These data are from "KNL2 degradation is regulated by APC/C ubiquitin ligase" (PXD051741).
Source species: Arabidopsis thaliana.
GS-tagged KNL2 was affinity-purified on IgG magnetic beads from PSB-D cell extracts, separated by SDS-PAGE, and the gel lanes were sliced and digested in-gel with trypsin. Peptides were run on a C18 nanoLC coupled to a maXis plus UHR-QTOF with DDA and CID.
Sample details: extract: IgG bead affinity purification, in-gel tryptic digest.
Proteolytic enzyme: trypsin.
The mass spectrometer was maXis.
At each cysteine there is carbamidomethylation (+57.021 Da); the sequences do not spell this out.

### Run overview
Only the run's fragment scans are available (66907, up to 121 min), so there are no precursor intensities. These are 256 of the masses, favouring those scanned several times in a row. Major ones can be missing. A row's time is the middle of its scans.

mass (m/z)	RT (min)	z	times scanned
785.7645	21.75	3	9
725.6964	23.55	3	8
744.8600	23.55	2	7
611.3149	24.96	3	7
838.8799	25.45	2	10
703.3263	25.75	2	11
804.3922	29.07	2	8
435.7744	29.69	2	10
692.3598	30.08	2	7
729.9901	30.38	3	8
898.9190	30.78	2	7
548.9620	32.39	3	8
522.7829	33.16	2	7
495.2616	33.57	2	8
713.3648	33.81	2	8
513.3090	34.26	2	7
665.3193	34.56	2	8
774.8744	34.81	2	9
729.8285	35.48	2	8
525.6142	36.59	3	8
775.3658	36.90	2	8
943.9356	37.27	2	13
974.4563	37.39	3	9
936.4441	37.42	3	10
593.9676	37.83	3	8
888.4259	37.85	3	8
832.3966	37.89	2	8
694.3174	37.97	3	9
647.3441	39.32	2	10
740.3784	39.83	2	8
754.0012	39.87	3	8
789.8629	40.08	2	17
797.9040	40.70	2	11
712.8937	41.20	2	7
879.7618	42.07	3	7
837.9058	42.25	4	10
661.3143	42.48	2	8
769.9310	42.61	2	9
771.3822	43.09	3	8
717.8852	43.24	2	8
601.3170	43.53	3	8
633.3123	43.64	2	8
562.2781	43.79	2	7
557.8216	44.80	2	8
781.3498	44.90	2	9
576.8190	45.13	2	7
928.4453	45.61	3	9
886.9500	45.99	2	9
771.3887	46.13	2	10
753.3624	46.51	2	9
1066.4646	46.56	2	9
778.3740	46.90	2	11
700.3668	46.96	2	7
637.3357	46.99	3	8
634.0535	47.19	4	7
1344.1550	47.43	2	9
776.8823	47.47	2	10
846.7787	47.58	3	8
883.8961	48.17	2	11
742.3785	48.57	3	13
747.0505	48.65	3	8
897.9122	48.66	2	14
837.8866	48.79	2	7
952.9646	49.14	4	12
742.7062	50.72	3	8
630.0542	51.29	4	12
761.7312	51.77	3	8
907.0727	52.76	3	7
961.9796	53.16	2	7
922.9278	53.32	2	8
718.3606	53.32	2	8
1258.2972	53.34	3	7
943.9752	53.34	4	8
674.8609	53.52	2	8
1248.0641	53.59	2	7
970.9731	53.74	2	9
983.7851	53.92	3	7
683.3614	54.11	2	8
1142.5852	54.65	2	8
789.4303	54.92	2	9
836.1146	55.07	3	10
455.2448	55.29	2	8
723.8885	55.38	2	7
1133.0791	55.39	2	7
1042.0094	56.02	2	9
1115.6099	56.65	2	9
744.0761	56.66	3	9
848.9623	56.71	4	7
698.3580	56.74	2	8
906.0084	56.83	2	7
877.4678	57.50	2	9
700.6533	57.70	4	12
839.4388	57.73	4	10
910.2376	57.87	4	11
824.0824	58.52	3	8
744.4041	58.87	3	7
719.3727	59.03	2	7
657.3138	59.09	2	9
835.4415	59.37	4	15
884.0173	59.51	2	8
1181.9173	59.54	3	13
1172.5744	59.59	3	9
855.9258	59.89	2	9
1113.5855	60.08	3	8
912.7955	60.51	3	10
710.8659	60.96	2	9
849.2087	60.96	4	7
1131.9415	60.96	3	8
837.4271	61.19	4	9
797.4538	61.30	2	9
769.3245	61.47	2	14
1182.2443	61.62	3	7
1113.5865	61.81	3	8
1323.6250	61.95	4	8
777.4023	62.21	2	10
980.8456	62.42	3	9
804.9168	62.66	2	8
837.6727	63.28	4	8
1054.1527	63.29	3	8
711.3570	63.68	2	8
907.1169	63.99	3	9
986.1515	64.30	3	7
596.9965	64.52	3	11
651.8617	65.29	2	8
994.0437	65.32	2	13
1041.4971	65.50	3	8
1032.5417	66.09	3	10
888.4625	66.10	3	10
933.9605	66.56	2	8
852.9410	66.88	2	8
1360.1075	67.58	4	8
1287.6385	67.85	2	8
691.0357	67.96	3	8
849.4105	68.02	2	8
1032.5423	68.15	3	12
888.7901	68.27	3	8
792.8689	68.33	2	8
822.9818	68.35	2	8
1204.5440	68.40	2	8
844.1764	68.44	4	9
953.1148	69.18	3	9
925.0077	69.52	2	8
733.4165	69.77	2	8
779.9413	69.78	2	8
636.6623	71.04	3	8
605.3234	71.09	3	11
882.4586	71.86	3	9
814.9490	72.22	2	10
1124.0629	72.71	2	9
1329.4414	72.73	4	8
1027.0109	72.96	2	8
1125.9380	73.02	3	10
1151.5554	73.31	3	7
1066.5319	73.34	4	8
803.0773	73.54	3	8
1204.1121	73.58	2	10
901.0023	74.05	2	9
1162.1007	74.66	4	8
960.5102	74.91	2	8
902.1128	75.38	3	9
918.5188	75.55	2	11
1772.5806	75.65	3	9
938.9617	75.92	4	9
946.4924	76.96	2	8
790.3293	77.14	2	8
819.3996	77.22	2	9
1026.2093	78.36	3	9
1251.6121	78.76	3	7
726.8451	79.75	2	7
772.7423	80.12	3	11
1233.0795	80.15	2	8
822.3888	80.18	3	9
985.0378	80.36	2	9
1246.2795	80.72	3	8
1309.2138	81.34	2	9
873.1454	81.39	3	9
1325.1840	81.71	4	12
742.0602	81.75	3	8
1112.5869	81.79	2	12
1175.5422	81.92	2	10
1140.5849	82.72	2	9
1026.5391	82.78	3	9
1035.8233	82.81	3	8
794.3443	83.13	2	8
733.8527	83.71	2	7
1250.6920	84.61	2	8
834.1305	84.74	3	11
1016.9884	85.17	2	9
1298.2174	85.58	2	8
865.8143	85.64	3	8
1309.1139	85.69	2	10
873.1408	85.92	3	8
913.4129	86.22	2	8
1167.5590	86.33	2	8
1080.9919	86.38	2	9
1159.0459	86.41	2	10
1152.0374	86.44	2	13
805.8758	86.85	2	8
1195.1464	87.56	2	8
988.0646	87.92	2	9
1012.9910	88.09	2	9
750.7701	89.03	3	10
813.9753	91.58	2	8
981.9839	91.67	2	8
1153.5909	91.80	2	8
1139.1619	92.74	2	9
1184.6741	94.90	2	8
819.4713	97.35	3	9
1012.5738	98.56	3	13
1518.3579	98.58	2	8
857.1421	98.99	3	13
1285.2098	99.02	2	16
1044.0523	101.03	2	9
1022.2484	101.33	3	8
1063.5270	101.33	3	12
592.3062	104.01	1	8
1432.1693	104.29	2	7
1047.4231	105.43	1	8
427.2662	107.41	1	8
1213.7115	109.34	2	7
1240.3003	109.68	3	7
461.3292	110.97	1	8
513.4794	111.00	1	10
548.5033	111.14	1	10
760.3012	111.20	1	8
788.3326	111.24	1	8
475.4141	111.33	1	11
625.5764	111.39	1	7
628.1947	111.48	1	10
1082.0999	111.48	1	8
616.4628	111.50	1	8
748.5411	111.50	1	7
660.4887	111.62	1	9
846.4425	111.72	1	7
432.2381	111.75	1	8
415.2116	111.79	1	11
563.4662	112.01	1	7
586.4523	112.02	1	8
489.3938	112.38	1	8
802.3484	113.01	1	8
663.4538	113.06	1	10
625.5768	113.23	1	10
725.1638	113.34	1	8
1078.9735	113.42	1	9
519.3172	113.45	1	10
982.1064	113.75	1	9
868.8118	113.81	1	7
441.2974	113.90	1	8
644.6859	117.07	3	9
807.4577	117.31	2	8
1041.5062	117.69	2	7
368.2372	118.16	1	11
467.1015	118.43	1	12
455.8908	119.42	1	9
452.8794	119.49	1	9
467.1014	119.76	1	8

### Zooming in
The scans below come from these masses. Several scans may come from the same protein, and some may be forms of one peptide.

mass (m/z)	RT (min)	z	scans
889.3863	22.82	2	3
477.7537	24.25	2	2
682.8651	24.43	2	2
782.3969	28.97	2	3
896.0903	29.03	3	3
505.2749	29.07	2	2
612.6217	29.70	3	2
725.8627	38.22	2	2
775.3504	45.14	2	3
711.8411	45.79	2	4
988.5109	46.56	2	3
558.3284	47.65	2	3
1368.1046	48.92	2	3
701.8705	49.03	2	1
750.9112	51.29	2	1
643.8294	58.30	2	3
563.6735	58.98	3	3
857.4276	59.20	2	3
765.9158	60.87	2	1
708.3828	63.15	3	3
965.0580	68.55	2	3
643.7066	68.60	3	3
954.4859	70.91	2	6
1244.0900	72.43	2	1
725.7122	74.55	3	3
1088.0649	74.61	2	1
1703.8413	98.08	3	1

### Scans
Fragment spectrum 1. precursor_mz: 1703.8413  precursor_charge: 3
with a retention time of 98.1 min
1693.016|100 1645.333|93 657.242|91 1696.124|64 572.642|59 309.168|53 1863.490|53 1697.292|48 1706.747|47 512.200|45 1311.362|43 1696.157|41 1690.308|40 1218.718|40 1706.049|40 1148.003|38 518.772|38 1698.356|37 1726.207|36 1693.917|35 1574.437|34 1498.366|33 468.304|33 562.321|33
Putative peptide: no reliable match

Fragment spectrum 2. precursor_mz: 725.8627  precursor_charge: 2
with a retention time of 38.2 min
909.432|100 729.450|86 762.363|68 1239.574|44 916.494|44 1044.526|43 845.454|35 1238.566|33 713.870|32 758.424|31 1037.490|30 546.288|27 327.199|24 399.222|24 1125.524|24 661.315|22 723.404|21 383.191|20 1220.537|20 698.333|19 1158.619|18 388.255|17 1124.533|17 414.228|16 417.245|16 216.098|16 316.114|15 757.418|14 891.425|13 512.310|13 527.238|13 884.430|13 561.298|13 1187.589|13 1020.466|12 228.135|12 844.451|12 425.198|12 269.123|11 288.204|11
Putative peptide: VLNSQFTDEELR (99%)
Source protein: O-fucosyltransferase 31 (OFUT31, Q7Y030) (or a close relative)
Fragment ions: 216.098 is int. SQ, 228.135 is int. LN, 288.204 is y2, 327.199 is b3, 417.245 is y3, 546.288 is y4, 661.315 is y5, 762.363 is y6, 891.425 is y7-18, 909.432 is y7, 1020.466 is y8-17, 1037.490 is y8, 1124.533 is y9, 1238.566 is y10, 1239.574 is y10 isotope

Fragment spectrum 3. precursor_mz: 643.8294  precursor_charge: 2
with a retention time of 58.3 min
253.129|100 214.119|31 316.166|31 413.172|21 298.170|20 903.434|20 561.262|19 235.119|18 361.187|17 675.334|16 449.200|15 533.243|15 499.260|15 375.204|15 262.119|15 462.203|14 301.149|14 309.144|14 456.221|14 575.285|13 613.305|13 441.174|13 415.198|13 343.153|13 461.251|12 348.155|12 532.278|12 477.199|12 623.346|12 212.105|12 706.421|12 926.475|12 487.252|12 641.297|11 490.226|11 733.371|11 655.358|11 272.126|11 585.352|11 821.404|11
Putative peptide: VNFEALNFVPH (99%)
Source protein: O-fucosyltransferase 31 (OFUT31, Q7Y030)
Fragment ions: 214.119 is b2, 235.119 is y2-18, 253.129 is y2, 348.155 is int. FEA, 361.187 is b3, 375.204 is int. LNF, 490.226 is b4, 499.260 is y4, 561.262 is b5, 613.305 is y5, 926.475 is y8

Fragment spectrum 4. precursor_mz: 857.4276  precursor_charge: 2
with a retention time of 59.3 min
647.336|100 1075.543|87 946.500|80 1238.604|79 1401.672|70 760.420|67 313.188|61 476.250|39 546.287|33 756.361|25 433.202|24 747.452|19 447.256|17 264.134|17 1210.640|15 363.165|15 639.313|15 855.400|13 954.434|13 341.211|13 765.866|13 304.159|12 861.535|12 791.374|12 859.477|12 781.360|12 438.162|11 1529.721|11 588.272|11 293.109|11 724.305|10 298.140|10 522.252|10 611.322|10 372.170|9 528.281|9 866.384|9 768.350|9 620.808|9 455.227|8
Putative peptide: LAQYYEWLTLEER (99%)
Source protein: AP-4 complex subunit sigma (At2g19790, O82201)
Fragment ions: 304.159 is y2, 313.188 is b3, 363.165 is int. AQY, 433.202 is y3, 476.250 is b4, 528.281 is y4-18, 546.287 is y4, 611.322 is a5, 639.313 is b5, 647.336 is y5, 756.361 is y11-18^2, 760.420 is y6, 768.350 is b6, 946.500 is y7, 954.434 is b7, 1075.543 is y8, 1238.604 is y9, 1401.672 is y10, 1529.721 is y11

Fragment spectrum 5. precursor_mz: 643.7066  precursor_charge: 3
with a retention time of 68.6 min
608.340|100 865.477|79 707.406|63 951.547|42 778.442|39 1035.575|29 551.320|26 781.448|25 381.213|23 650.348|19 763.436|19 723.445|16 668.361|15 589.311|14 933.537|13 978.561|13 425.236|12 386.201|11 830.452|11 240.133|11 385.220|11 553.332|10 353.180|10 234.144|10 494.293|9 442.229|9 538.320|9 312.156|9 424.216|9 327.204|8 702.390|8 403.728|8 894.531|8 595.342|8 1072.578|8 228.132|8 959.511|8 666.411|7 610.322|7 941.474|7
Putative peptide: EVKPDVLLGLSAVGGLFSK (99%)
Source protein: NAD-dependent malic enzyme 1, mitochondrial (NAD-ME1, Q9SIU0)
Fragment ions: 228.132 is int. AVG, 234.144 is y2, 312.156 is int. PDV, 327.204 is int. VGGL, 381.213 is y3, 425.236 is int. PDVL, 494.293 is y4, 538.320 is int. PDVLL, 551.320 is y5, 595.342 is int. PDVLLG, 608.340 is y6, 650.348 is b6-18, 668.361 is b6, 707.406 is y7, 763.436 is b7-18, 778.442 is y8, 781.448 is b7, 865.477 is y9, 894.531 is b8, 933.537 is b9-18, 951.547 is b9, 978.561 is y10, 1035.575 is y11

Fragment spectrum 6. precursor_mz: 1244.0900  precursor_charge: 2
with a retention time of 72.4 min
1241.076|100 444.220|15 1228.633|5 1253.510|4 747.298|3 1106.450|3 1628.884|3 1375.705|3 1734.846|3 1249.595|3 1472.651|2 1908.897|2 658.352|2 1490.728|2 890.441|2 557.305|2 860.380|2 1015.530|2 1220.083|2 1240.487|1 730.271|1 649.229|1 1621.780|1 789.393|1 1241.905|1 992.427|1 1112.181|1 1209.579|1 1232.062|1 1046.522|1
Putative peptide: MIGLGGLEMIPVGEGDVDDGELDR (60%); else something unlisted (40%)
Source protein: S-adenosyl-L-methionine-dependent tRNA 4-demethylwyosine synthase (TYW1, Q8RXN5), if the peptide is right
Fragment ions: 1015.530 is b10, 1472.651 is y14

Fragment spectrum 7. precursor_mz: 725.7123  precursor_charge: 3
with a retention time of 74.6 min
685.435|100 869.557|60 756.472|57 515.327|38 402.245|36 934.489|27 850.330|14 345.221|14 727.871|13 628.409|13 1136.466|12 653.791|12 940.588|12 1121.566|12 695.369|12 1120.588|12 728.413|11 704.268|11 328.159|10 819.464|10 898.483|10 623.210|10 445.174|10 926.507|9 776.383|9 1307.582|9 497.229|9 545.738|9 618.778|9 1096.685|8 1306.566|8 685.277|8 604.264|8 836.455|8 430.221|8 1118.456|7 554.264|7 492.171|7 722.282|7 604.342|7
Putative peptide: MFNDDVQGTAGVAIAGLLGAVR (99%)
Source protein: NAD-dependent malic enzyme 1, mitochondrial (NAD-ME1, Q9SIU0)
Fragment ions: 345.221 is y3, 402.245 is y4, 492.171 is int. FNDD, 515.327 is y5, 623.210 is b5, 628.409 is y6, 685.435 is y7, 704.268 is b6-18, 722.282 is b6, 756.472 is y8, 850.330 is b7, 869.557 is y9, 940.588 is y10, 1096.685 is y12, 1118.456 is b11-18, 1136.466 is b11, 1306.566 is b13

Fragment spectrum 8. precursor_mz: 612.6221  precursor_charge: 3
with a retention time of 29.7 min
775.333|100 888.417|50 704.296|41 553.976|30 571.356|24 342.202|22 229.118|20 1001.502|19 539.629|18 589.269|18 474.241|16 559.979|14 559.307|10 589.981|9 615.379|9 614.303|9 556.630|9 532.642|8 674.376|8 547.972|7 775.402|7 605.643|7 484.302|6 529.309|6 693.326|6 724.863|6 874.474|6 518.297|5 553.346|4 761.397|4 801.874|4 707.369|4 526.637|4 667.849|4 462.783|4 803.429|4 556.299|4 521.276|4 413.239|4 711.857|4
Putative peptide: ESGNDSEEVKLEEAATK (60%); else something unlisted (40%)
Source protein: Protein IQ-DOMAIN 29 (IQD29, A0A1P8B0B7), if the peptide is right
Fragment ions: 559.307 is y10^2, 724.863 is y13^2, 761.397 is y7, 801.874 is y15-17^2

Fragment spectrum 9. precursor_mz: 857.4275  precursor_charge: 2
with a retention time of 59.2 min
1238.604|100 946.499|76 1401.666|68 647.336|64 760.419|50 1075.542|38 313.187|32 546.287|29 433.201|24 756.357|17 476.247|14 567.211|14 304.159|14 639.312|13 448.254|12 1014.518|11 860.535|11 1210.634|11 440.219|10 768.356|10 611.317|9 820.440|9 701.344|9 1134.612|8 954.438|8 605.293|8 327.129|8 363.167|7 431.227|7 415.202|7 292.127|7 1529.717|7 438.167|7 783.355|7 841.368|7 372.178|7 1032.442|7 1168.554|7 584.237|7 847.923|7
The same precursor as scan 4 and at about the same time. The peaks in common include that scan's y4, y5, y6, y7, y8, y9, y10 and y11.
Putative peptide: LAQYYEWLTLEER (99%)
Source protein: AP-4 complex subunit sigma (At2g19790, O82201)
Fragment ions: 292.127 is int. QY, 304.159 is y2, 313.187 is b3, 363.167 is int. AQY, 372.178 is int. LEE, 433.201 is y3, 448.254 is a4, 476.247 is b4, 546.287 is y4, 584.237 is int. QYYE, 611.317 is a5, 639.312 is b5, 647.336 is y5, 756.357 is y11-18^2, 760.419 is y6, 768.356 is b6, 946.499 is y7, 954.438 is b7, 1075.542 is y8, 1238.604 is y9, 1401.666 is y10, 1529.717 is y11

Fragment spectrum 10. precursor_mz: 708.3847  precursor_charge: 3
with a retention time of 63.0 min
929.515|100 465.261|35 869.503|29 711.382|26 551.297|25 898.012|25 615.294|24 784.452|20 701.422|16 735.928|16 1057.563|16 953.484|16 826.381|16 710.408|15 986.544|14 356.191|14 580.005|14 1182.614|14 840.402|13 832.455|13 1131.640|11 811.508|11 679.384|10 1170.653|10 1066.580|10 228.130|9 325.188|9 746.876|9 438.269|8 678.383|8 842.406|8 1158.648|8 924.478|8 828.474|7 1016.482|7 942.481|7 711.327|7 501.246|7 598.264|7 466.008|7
Putative peptide: no confident match

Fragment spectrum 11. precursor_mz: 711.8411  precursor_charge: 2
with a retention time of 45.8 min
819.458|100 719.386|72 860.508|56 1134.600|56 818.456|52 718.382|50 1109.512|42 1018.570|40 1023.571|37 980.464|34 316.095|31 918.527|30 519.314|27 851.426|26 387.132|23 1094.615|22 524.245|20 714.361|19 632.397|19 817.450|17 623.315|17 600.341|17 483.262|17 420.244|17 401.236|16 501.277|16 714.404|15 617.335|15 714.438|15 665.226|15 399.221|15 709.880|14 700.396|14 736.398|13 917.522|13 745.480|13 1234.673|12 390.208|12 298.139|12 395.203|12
Putative peptide: EAIEEDLVEGYR (99%)
Source protein: NAD-dependent malic enzyme 1, mitochondrial (NAD-ME1, Q9SIU0)
Fragment ions: 395.203 is y3, 399.221 is int. LVEG, 524.245 is y4, 623.315 is y5, 718.382 is y6-18, 736.398 is y6, 851.426 is y7, 980.464 is y8, 1109.512 is y9

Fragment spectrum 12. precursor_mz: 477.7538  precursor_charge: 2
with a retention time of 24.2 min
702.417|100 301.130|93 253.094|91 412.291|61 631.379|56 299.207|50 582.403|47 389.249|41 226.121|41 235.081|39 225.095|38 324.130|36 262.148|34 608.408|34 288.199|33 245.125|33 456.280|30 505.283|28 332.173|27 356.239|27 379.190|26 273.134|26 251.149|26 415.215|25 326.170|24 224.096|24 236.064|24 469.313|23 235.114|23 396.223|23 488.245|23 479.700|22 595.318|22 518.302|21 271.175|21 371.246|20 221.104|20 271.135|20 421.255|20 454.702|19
Putative peptide: DHALETIR (98%)
Source protein: Methylenetetrahydrofolate reductase (NADH) 1 (MTHFR1, Q9SE60) (or a close relative)
Fragment ions: 225.095 is a2, 235.081 is b2-18, 253.094 is b2, 271.175 is y2-17, 288.199 is y2, 324.130 is b3, 371.246 is y3-18, 389.249 is y3, 518.302 is y4, 631.379 is y5, 702.417 is y6

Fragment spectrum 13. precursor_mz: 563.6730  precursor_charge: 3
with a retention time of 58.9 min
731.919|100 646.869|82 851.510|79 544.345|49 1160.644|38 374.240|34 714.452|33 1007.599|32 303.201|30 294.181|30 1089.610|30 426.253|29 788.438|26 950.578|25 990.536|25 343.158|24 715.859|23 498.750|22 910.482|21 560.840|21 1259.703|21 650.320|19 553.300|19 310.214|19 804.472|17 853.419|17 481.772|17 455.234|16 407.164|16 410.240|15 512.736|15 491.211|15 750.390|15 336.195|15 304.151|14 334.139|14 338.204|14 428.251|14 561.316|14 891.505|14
Putative peptide: ILGLGDLGVHGIGIAVGK (99%)
Source protein: NAD-dependent malic enzyme 1, mitochondrial (NAD-ME1, Q9SIU0)
Fragment ions: 303.201 is y3, 374.240 is y4, 426.253 is y9^2, 544.345 is y6, 560.840 is y12^2, 646.869 is y14^2, 714.452 is y8, 731.919 is y16^2, 851.510 is y9, 950.578 is y10, 1007.599 is y11

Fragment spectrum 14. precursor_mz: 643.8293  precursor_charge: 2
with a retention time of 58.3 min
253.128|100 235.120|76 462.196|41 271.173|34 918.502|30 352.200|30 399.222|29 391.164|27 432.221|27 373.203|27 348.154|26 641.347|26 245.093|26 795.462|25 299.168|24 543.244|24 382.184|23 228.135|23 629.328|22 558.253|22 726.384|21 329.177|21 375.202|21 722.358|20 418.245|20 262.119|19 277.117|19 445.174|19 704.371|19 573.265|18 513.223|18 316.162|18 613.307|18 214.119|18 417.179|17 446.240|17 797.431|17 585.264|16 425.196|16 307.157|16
Same precursor as scan 3 and at about the same time. Shared peaks include scan 3's b2, y2 and y5.
Putative peptide: VNFEALNFVPH (99%)
Source protein: O-fucosyltransferase 31 (OFUT31, Q7Y030)
Fragment ions: 214.119 is b2, 235.120 is y2-18, 253.128 is y2, 307.157 is y5^2, 348.154 is int. FEA, 352.200 is y3, 375.202 is int. LNF, 391.164 is int. NFE, 399.222 is y7^2, 446.240 is int. ALNF, 462.196 is int. NFEA, 613.307 is y5, 726.384 is y6, 797.431 is y7

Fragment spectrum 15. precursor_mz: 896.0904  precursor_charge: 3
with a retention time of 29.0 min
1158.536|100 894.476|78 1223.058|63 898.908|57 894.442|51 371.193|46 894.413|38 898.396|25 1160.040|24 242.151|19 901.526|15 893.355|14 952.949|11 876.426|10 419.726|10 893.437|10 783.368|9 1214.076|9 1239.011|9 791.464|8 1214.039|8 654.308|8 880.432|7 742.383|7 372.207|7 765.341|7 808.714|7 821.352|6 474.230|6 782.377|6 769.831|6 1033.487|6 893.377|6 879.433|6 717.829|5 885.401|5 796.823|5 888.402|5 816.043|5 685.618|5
Putative peptide: IQEPDAQISSENGNVASENTKPSDR (90%)
Source protein: Protein IQ-DOMAIN 29 (IQD29, A0A1P8B0B7)
Fragment ions: 242.151 is b2, 371.193 is b3, 474.230 is y4, 654.308 is b6, 765.341 is b7-17, 952.949 is y18^2, 1033.487 is y9, 1158.536 is y22^2, 1223.058 is y23^2

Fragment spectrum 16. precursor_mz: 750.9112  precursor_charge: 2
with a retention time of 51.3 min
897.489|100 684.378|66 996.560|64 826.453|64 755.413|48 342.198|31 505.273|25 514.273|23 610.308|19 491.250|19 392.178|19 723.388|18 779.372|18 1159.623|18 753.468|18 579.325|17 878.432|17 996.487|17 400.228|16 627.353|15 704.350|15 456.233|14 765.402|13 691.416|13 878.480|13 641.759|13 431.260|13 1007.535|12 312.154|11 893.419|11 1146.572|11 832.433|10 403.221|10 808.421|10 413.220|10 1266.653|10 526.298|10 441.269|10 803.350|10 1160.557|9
Putative peptide: LDLYVAAAGINPQR (99%)
Source protein: NAD-dependent malic enzyme 1, mitochondrial (NAD-ME1, Q9SIU0)
Fragment ions: 342.198 is b3, 392.178 is int. DLY, 400.228 is y3, 491.250 is int. DLYV, 505.273 is b4, 514.273 is y4, 627.353 is y5, 684.378 is y6, 755.413 is y7, 826.453 is y8, 897.489 is y9, 996.560 is y10, 1159.623 is y11

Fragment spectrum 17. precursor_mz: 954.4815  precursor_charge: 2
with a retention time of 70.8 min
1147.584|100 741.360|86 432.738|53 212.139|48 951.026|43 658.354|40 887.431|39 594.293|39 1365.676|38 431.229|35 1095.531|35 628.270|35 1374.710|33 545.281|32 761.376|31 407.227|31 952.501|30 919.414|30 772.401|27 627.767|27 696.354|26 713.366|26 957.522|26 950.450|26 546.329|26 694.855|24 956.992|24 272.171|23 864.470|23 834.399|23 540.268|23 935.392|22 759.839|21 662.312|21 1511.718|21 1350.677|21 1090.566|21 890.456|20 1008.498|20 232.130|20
Putative peptide: SEGFLQVFLDGGLNQQR (99%)
Source protein: O-fucosyltransferase 31 (OFUT31, Q7Y030)
Fragment ions: 431.229 is y3, 545.281 is y4, 658.354 is y5, 662.312 is b6, 761.376 is b7, 772.401 is y7, 887.431 is y8, 890.456 is b8-18, 1147.584 is y10, 1374.710 is y12

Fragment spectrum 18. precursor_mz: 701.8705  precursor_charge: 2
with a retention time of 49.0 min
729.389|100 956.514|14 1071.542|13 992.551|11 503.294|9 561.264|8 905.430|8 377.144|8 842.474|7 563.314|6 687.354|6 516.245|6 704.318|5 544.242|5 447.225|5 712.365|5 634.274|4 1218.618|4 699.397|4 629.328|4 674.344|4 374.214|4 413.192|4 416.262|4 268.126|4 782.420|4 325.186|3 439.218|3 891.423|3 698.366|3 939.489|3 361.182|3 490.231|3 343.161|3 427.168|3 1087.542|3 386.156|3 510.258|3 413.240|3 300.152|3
Putative peptide: LAFDNLPESIQR (99%)
Source protein: O-fucosyltransferase 31 (OFUT31, Q7Y030)
Fragment ions: 325.186 is int. NLP, 343.161 is int. DNL, 377.144 is int. FDN, 416.262 is y3, 447.225 is b4, 490.231 is int. FDNL, 503.294 is y4, 544.242 is b5-17, 561.264 is b5, 674.344 is b6, 712.365 is y6-17, 729.389 is y6, 842.474 is y7, 939.489 is y8-17, 956.514 is y8, 1071.542 is y9, 1218.618 is y10

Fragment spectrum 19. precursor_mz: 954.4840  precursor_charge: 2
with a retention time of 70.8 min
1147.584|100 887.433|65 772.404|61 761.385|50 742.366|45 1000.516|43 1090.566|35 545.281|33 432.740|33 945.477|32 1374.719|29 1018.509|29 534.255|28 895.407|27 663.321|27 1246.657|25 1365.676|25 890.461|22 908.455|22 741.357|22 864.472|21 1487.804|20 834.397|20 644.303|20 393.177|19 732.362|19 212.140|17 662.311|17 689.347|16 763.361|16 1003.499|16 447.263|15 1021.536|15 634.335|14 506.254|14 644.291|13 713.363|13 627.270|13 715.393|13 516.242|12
The same precursor as scan 17 and at about the same time. The peaks in common include scan 17's b6, b7, y4, y7, y8, y10 and y12.
Putative peptide: SEGFLQVFLDGGLNQQR (99%)
Source protein: O-fucosyltransferase 31 (OFUT31, Q7Y030)
Fragment ions: 516.242 is b5-18, 534.255 is b5, 545.281 is y4, 644.303 is b6-18, 662.311 is b6, 715.393 is y6, 761.385 is b7, 772.404 is y7, 887.433 is y8, 908.455 is b8, 945.477 is precursor-18^2, 1000.516 is y9, 1021.536 is b9, 1147.584 is y10, 1246.657 is y11, 1374.719 is y12, 1487.804 is y13

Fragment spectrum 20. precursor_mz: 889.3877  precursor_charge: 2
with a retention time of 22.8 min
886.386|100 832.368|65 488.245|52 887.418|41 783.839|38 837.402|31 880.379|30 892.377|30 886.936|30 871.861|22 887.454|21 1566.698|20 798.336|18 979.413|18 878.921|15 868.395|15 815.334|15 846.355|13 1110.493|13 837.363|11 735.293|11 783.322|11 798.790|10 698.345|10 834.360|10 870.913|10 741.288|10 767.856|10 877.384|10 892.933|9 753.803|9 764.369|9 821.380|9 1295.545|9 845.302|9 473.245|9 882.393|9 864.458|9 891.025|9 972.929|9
Putative peptide: NPPSSSQTSGTMDPTDR (90%)
Source protein: O-fucosyltransferase 31 (OFUT31, Q7Y030)
Fragment ions: 488.245 is y4, 783.839 is y15^2, 832.368 is y16^2, 868.395 is b9-18, 880.379 is precursor-18^2, 886.386 is b9, 892.377 is y8, 979.413 is y9, 1295.545 is y12, 1566.698 is y15

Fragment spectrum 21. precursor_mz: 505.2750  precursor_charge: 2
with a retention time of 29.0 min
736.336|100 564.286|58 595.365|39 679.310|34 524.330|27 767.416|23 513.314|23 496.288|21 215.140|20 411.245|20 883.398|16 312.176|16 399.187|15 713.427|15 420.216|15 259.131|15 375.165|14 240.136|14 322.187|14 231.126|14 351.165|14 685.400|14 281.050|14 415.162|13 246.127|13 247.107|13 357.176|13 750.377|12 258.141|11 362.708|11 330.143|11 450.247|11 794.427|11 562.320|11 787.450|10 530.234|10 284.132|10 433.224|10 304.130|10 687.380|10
Putative peptide: ELGDALVHR (99%)
Source protein: O-fucosyltransferase 31 (OFUT31, Q7Y030)
Fragment ions: 215.140 is a2, 312.176 is y2, 357.176 is int. LGDA, 411.245 is y3, 524.330 is y4, 595.365 is y5, 750.377 is y7-17, 767.416 is y7
Probably co-isolated: GAFGDNQFR [z=2] - 322.187 is y2, 450.247 is y3, 564.286 is y4, 679.310 is y5, 736.336 is y6, 883.398 is y7

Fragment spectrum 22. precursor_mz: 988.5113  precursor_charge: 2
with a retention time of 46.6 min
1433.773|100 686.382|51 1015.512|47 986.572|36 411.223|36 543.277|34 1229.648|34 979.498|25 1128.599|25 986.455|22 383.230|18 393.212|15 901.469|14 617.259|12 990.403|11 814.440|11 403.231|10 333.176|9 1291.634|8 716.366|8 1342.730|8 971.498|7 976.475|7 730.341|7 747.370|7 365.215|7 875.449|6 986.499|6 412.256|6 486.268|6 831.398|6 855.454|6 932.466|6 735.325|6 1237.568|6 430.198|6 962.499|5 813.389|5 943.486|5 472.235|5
Putative peptide: INSN(+0.98)GFLTINSQPSVNAAK (80%); else IN(+0.98)SNGFLTINSQPSVNAAK (20%)
Localization is not certain.
Source protein: Methylenetetrahydrofolate reductase (NADH) 1 (MTHFR1, Q9SE60)
Fragment ions under the best match: 403.231 is y4, 430.198 is b4, 617.259 is b6-17, 686.382 is y7, 730.341 is b7-17, 747.370 is b7, 814.440 is y8, 831.398 is b8-17, 901.469 is y9, 943.486 is b9-18, 979.498 is precursor-18^2, 1015.512 is y10, 1128.599 is y11, 1229.648 is y12, 1342.730 is y13

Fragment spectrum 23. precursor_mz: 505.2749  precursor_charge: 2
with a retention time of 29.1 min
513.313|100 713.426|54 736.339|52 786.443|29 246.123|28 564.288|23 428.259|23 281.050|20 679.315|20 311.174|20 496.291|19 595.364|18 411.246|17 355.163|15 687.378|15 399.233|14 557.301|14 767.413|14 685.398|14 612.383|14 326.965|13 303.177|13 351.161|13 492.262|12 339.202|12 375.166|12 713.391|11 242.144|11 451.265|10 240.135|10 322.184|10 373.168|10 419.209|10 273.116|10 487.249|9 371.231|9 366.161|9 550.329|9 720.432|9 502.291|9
Same precursor as scan 21 and at about the same time. Recurring here: scan 21's y3, y5 and y7.
Putative peptide: ELGDALVHR (90%)
Source protein: O-fucosyltransferase 31 (OFUT31, Q7Y030)
Fragment ions: 411.246 is y3, 595.364 is y5, 767.413 is y7

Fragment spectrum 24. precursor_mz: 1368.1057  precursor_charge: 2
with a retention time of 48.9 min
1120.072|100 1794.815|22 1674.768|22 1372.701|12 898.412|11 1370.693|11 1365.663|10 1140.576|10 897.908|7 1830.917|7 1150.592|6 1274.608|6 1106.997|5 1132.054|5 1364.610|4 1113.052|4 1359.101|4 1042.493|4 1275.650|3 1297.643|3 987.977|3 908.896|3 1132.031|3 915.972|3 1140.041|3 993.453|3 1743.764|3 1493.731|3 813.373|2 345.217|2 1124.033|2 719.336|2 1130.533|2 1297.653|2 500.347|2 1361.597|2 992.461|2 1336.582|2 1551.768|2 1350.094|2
Putative peptide: TNTETETSETLQGSTYSWMENPTK (60%); else something unlisted (40%)
Source protein: Protein IQ-DOMAIN 29 (IQD29, A0A1P8B0B7), if the peptide is right
Fragment ions: 345.217 is y3, 719.336 is y6, 992.461 is y8, 1359.101 is precursor-18^2, 1743.764 is b16

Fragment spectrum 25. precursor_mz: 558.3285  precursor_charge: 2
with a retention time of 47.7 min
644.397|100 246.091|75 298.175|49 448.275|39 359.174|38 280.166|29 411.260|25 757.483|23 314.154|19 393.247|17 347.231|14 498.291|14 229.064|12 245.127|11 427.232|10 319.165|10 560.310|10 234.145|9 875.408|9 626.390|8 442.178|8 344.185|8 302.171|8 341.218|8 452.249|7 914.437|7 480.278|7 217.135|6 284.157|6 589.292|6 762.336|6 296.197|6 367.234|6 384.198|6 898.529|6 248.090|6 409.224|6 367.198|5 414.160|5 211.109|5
Putative peptide: MNLIPVTISK (99%)
Source protein: Protein IQ-DOMAIN 29 (IQD29, A0A1P8B0B7)
Fragment ions: 229.064 is b2-17, 234.145 is y2, 246.091 is b2, 280.166 is int. PVT-18, 298.175 is int. PVT, 302.171 is int. TIS, 341.218 is int. NLI, 347.231 is y3, 359.174 is b3, 411.260 is int. IPVT, 448.275 is y4, 498.291 is int. PVTIS, 626.390 is y6-18, 644.397 is y6, 757.483 is y7

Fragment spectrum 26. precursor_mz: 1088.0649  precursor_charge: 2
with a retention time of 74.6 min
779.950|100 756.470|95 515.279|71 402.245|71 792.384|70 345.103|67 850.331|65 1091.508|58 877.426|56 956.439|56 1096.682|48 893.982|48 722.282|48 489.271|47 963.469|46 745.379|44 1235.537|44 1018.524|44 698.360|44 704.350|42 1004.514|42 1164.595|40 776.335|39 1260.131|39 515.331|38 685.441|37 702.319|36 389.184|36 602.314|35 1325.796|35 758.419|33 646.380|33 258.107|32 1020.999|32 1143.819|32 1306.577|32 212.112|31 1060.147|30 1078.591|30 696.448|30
The same neutral mass as scan 7, in a different charge state and at about the same time. Recurring here: scan 7's b6, b7, b13, y4, y5, y7, y8 and y12.
Putative peptide: MFNDDVQGTAGVAIAGLLGAVR (90%)
Source protein: NAD-dependent malic enzyme 1, mitochondrial (NAD-ME1, Q9SIU0)
Fragment ions: 345.103 is int. NDD, 402.245 is y4, 515.331 is y5, 685.441 is y7, 722.282 is b6, 756.470 is y8, 850.331 is b7, 1096.682 is y12, 1235.537 is b12, 1306.577 is b13, 1325.796 is y15

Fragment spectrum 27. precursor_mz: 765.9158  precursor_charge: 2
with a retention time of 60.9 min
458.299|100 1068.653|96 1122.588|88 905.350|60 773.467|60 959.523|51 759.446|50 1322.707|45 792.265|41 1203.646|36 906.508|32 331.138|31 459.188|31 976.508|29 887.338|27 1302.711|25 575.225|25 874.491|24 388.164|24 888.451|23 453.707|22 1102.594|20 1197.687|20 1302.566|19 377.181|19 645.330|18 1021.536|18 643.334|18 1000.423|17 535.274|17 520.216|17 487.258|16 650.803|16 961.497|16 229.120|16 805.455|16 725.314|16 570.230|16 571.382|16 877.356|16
Putative peptide: EVVTDLDIAEIVSK (90%)
Source protein: Chaperone protein ClpB4, mitochondrial (CLPB4, Q8VYJ7)
Fragment ions: 229.120 is b2, 874.491 is y8, 1102.594 is y10, 1203.646 is y11, 1302.711 is y12

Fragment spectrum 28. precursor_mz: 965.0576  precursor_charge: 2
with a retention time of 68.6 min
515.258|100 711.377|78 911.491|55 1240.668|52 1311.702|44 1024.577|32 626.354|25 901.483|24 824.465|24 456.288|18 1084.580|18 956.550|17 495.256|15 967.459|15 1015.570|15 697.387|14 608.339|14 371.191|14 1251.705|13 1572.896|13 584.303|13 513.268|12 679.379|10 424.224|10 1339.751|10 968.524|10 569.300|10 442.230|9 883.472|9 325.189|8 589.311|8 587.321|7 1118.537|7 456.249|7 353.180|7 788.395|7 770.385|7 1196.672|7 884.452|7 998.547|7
Putative peptide: EVKPDVLLGLSAVGGLFSK (60%); else something unlisted (40%)
Source protein: NAD-dependent malic enzyme 1, mitochondrial (NAD-ME1, Q9SIU0), if the peptide is right
Fragment ions: 569.300 is b5, 608.339 is y6, 956.550 is precursor-17^2, 1572.896 is y16

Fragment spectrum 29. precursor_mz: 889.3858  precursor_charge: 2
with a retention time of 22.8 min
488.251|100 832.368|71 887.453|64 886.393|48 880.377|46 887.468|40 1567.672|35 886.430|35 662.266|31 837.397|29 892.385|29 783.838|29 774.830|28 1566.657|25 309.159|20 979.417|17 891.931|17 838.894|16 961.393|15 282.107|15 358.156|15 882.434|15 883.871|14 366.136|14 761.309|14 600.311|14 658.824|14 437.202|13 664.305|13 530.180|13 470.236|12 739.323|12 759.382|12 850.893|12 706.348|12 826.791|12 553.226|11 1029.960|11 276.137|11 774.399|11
Same precursor as scan 20 and at about the same time. Recurring here: that scan's b9, y4, y8, y9, y15^2 and y16^2.
Putative peptide: NPPSSSQTSGTMDPTDR (90%)
Source protein: O-fucosyltransferase 31 (OFUT31, Q7Y030)
Fragment ions: 309.159 is b3, 470.236 is y4-18, 488.251 is y4, 553.226 is b6-17, 774.830 is y15-18^2, 783.838 is y15^2, 832.368 is y16^2, 880.377 is precursor-18^2, 886.393 is b9, 892.385 is y8, 961.393 is y9-18, 979.417 is y9, 1566.657 is y15, 1567.672 is y15 isotope

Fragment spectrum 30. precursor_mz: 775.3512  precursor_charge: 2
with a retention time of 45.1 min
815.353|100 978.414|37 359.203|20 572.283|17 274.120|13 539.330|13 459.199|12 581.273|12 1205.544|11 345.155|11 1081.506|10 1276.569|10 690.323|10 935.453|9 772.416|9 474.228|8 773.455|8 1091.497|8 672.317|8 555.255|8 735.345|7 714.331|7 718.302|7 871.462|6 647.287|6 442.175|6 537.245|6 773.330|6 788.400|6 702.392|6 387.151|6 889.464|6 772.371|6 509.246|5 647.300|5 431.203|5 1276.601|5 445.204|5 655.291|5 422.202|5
Putative peptide: SWANLYPEDDPSR (99%)
Source protein: Methylenetetrahydrofolate reductase (NADH) 1 (MTHFR1, Q9SE60)
Fragment ions: 274.120 is b2, 345.155 is b3, 359.203 is y3, 431.203 is a4, 442.175 is b4-17, 459.199 is b4, 474.228 is y4, 537.245 is y9-18^2, 555.255 is b5-17, 572.283 is b5, 718.302 is y6, 735.345 is b6, 815.353 is y7, 978.414 is y8, 1091.497 is y9, 1205.544 is y10, 1276.569 is y11

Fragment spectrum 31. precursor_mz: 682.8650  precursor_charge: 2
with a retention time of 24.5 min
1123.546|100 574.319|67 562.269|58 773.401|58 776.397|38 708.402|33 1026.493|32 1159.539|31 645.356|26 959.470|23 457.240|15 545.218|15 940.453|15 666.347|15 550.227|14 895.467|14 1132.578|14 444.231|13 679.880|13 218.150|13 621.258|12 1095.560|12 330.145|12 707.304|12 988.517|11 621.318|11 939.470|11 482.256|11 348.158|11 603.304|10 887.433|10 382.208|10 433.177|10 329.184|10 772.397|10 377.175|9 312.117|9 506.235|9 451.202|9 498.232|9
Putative peptide: KIPSYMAPTASAK (99%)
Source protein: Protein IQ-DOMAIN 29 (IQD29, A0A1P8B0B7) (or a close relative)
Fragment ions: 218.150 is y2, 330.145 is int. PSY-18, 348.158 is int. PSY, 574.319 is y6, 645.356 is y7, 773.401 is b7-18, 776.397 is y8, 1026.493 is y10, 1123.546 is y11

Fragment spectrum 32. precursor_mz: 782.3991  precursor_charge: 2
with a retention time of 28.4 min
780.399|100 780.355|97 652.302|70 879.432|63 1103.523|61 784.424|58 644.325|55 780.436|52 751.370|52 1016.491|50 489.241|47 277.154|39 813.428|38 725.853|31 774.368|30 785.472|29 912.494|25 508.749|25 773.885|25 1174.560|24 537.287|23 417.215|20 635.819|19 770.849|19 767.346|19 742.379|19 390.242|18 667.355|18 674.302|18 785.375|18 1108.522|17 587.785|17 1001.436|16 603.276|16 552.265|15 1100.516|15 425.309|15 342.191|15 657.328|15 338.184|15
Putative peptide: LYLASHQVYGGEAR (99%)
Source protein: O-fucosyltransferase 31 (OFUT31, Q7Y030)
Fragment ions: 277.154 is b2, 390.242 is b3, 489.241 is y5, 508.749 is y9^2, 552.265 is y10^2, 587.785 is y11^2, 635.819 is y12-17^2, 644.325 is y12^2, 652.302 is y6, 667.355 is b6-18, 725.853 is y13^2, 751.370 is y7, 773.885 is precursor-17^2, 813.428 is b7, 879.432 is y8, 912.494 is b8, 1016.491 is y9, 1103.523 is y10, 1174.560 is y11

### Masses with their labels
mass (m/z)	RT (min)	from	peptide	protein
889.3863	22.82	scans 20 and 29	NPPSSSQTSGTMDPTDR	OFUT31
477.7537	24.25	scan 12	DHALETIR	MTHFR1 (or a close relative)
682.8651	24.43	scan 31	KIPSYMAPTASAK	IQD29 (or a close relative)
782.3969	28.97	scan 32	LYLASHQVYGGEAR	OFUT31
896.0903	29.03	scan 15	IQEPDAQISSENGNVASENTKPSDR	IQD29
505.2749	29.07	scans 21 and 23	ELGDALVHR	OFUT31
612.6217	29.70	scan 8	ESGNDSEEVKLEEAATK (uncertain)	IQD29, if the peptide is right
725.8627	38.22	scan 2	VLNSQFTDEELR	OFUT31 (or a close relative)
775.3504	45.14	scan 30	SWANLYPEDDPSR	MTHFR1
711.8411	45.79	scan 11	EAIEEDLVEGYR	NAD-ME1
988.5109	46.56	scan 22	INSN(+0.98)GFLTINSQPSVNAAK (site uncertain)	MTHFR1
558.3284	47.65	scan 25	MNLIPVTISK	IQD29
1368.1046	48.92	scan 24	TNTETETSETLQGSTYSWMENPTK (uncertain)	IQD29, if the peptide is right
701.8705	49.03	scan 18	LAFDNLPESIQR	OFUT31
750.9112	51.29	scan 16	LDLYVAAAGINPQR	NAD-ME1
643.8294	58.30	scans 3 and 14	VNFEALNFVPH	OFUT31
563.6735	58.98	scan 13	ILGLGDLGVHGIGIAVGK	NAD-ME1
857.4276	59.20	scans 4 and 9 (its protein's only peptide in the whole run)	LAQYYEWLTLEER	At2g19790 (rests on one peptide)
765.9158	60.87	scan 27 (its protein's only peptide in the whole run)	EVVTDLDIAEIVSK	CLPB4 (rests on one peptide)
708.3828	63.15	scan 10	no label	-
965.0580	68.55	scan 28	EVKPDVLLGLSAVGGLFSK (uncertain)	NAD-ME1, if the peptide is right
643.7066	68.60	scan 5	EVKPDVLLGLSAVGGLFSK	NAD-ME1
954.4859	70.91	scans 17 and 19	SEGFLQVFLDGGLNQQR	OFUT31
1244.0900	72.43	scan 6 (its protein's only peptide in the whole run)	MIGLGGLEMIPVGEGDVDDGELDR (uncertain)	TYW1, if the peptide is right (rests on one peptide)
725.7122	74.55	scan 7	MFNDDVQGTAGVAIAGLLGAVR	NAD-ME1
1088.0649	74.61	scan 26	MFNDDVQGTAGVAIAGLLGAVR	NAD-ME1
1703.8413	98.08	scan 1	no label	-

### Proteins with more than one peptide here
- Scans 2, 3, 14, 17, 18, 19, 20, 21, 23, 29 and 32: 7 peptides of O-fucosyltransferase 31 (OFUT31, Q7Y030). These scans cover residues 101-117, 230-241, 246-256, 259-267, 270-286, 339-350 and 377-390 of its 519 residues. 1 of the peptides could also come from a close relative.
- Scans 5, 7, 11, 13, 16 and 26: 5 peptides of NAD-dependent malic enzyme 1, mitochondrial (NAD-ME1, Q9SIU0). These scans cover residues 197-228, 305-326, 425-443 and 576-587 of its 623 residues. Scan 28 may belong here too.
- Scans 12, 22 and 30: 3 peptides of Methylenetetrahydrofolate reductase (NADH) 1 (MTHFR1, Q9SE60). These scans cover residues 93-100, 431-449 and 550-562 of its 592 residues. 1 of the peptides could also come from a close relative.
- Scans 15, 25 and 31: 3 peptides of Protein IQ-DOMAIN 29 (IQD29, A0A1P8B0B7). These scans cover residues 405-414, 461-485 and 508-520 of its 597 residues. 1 of the peptides could also come from a close relative. Scans 8 and 24 may belong here too.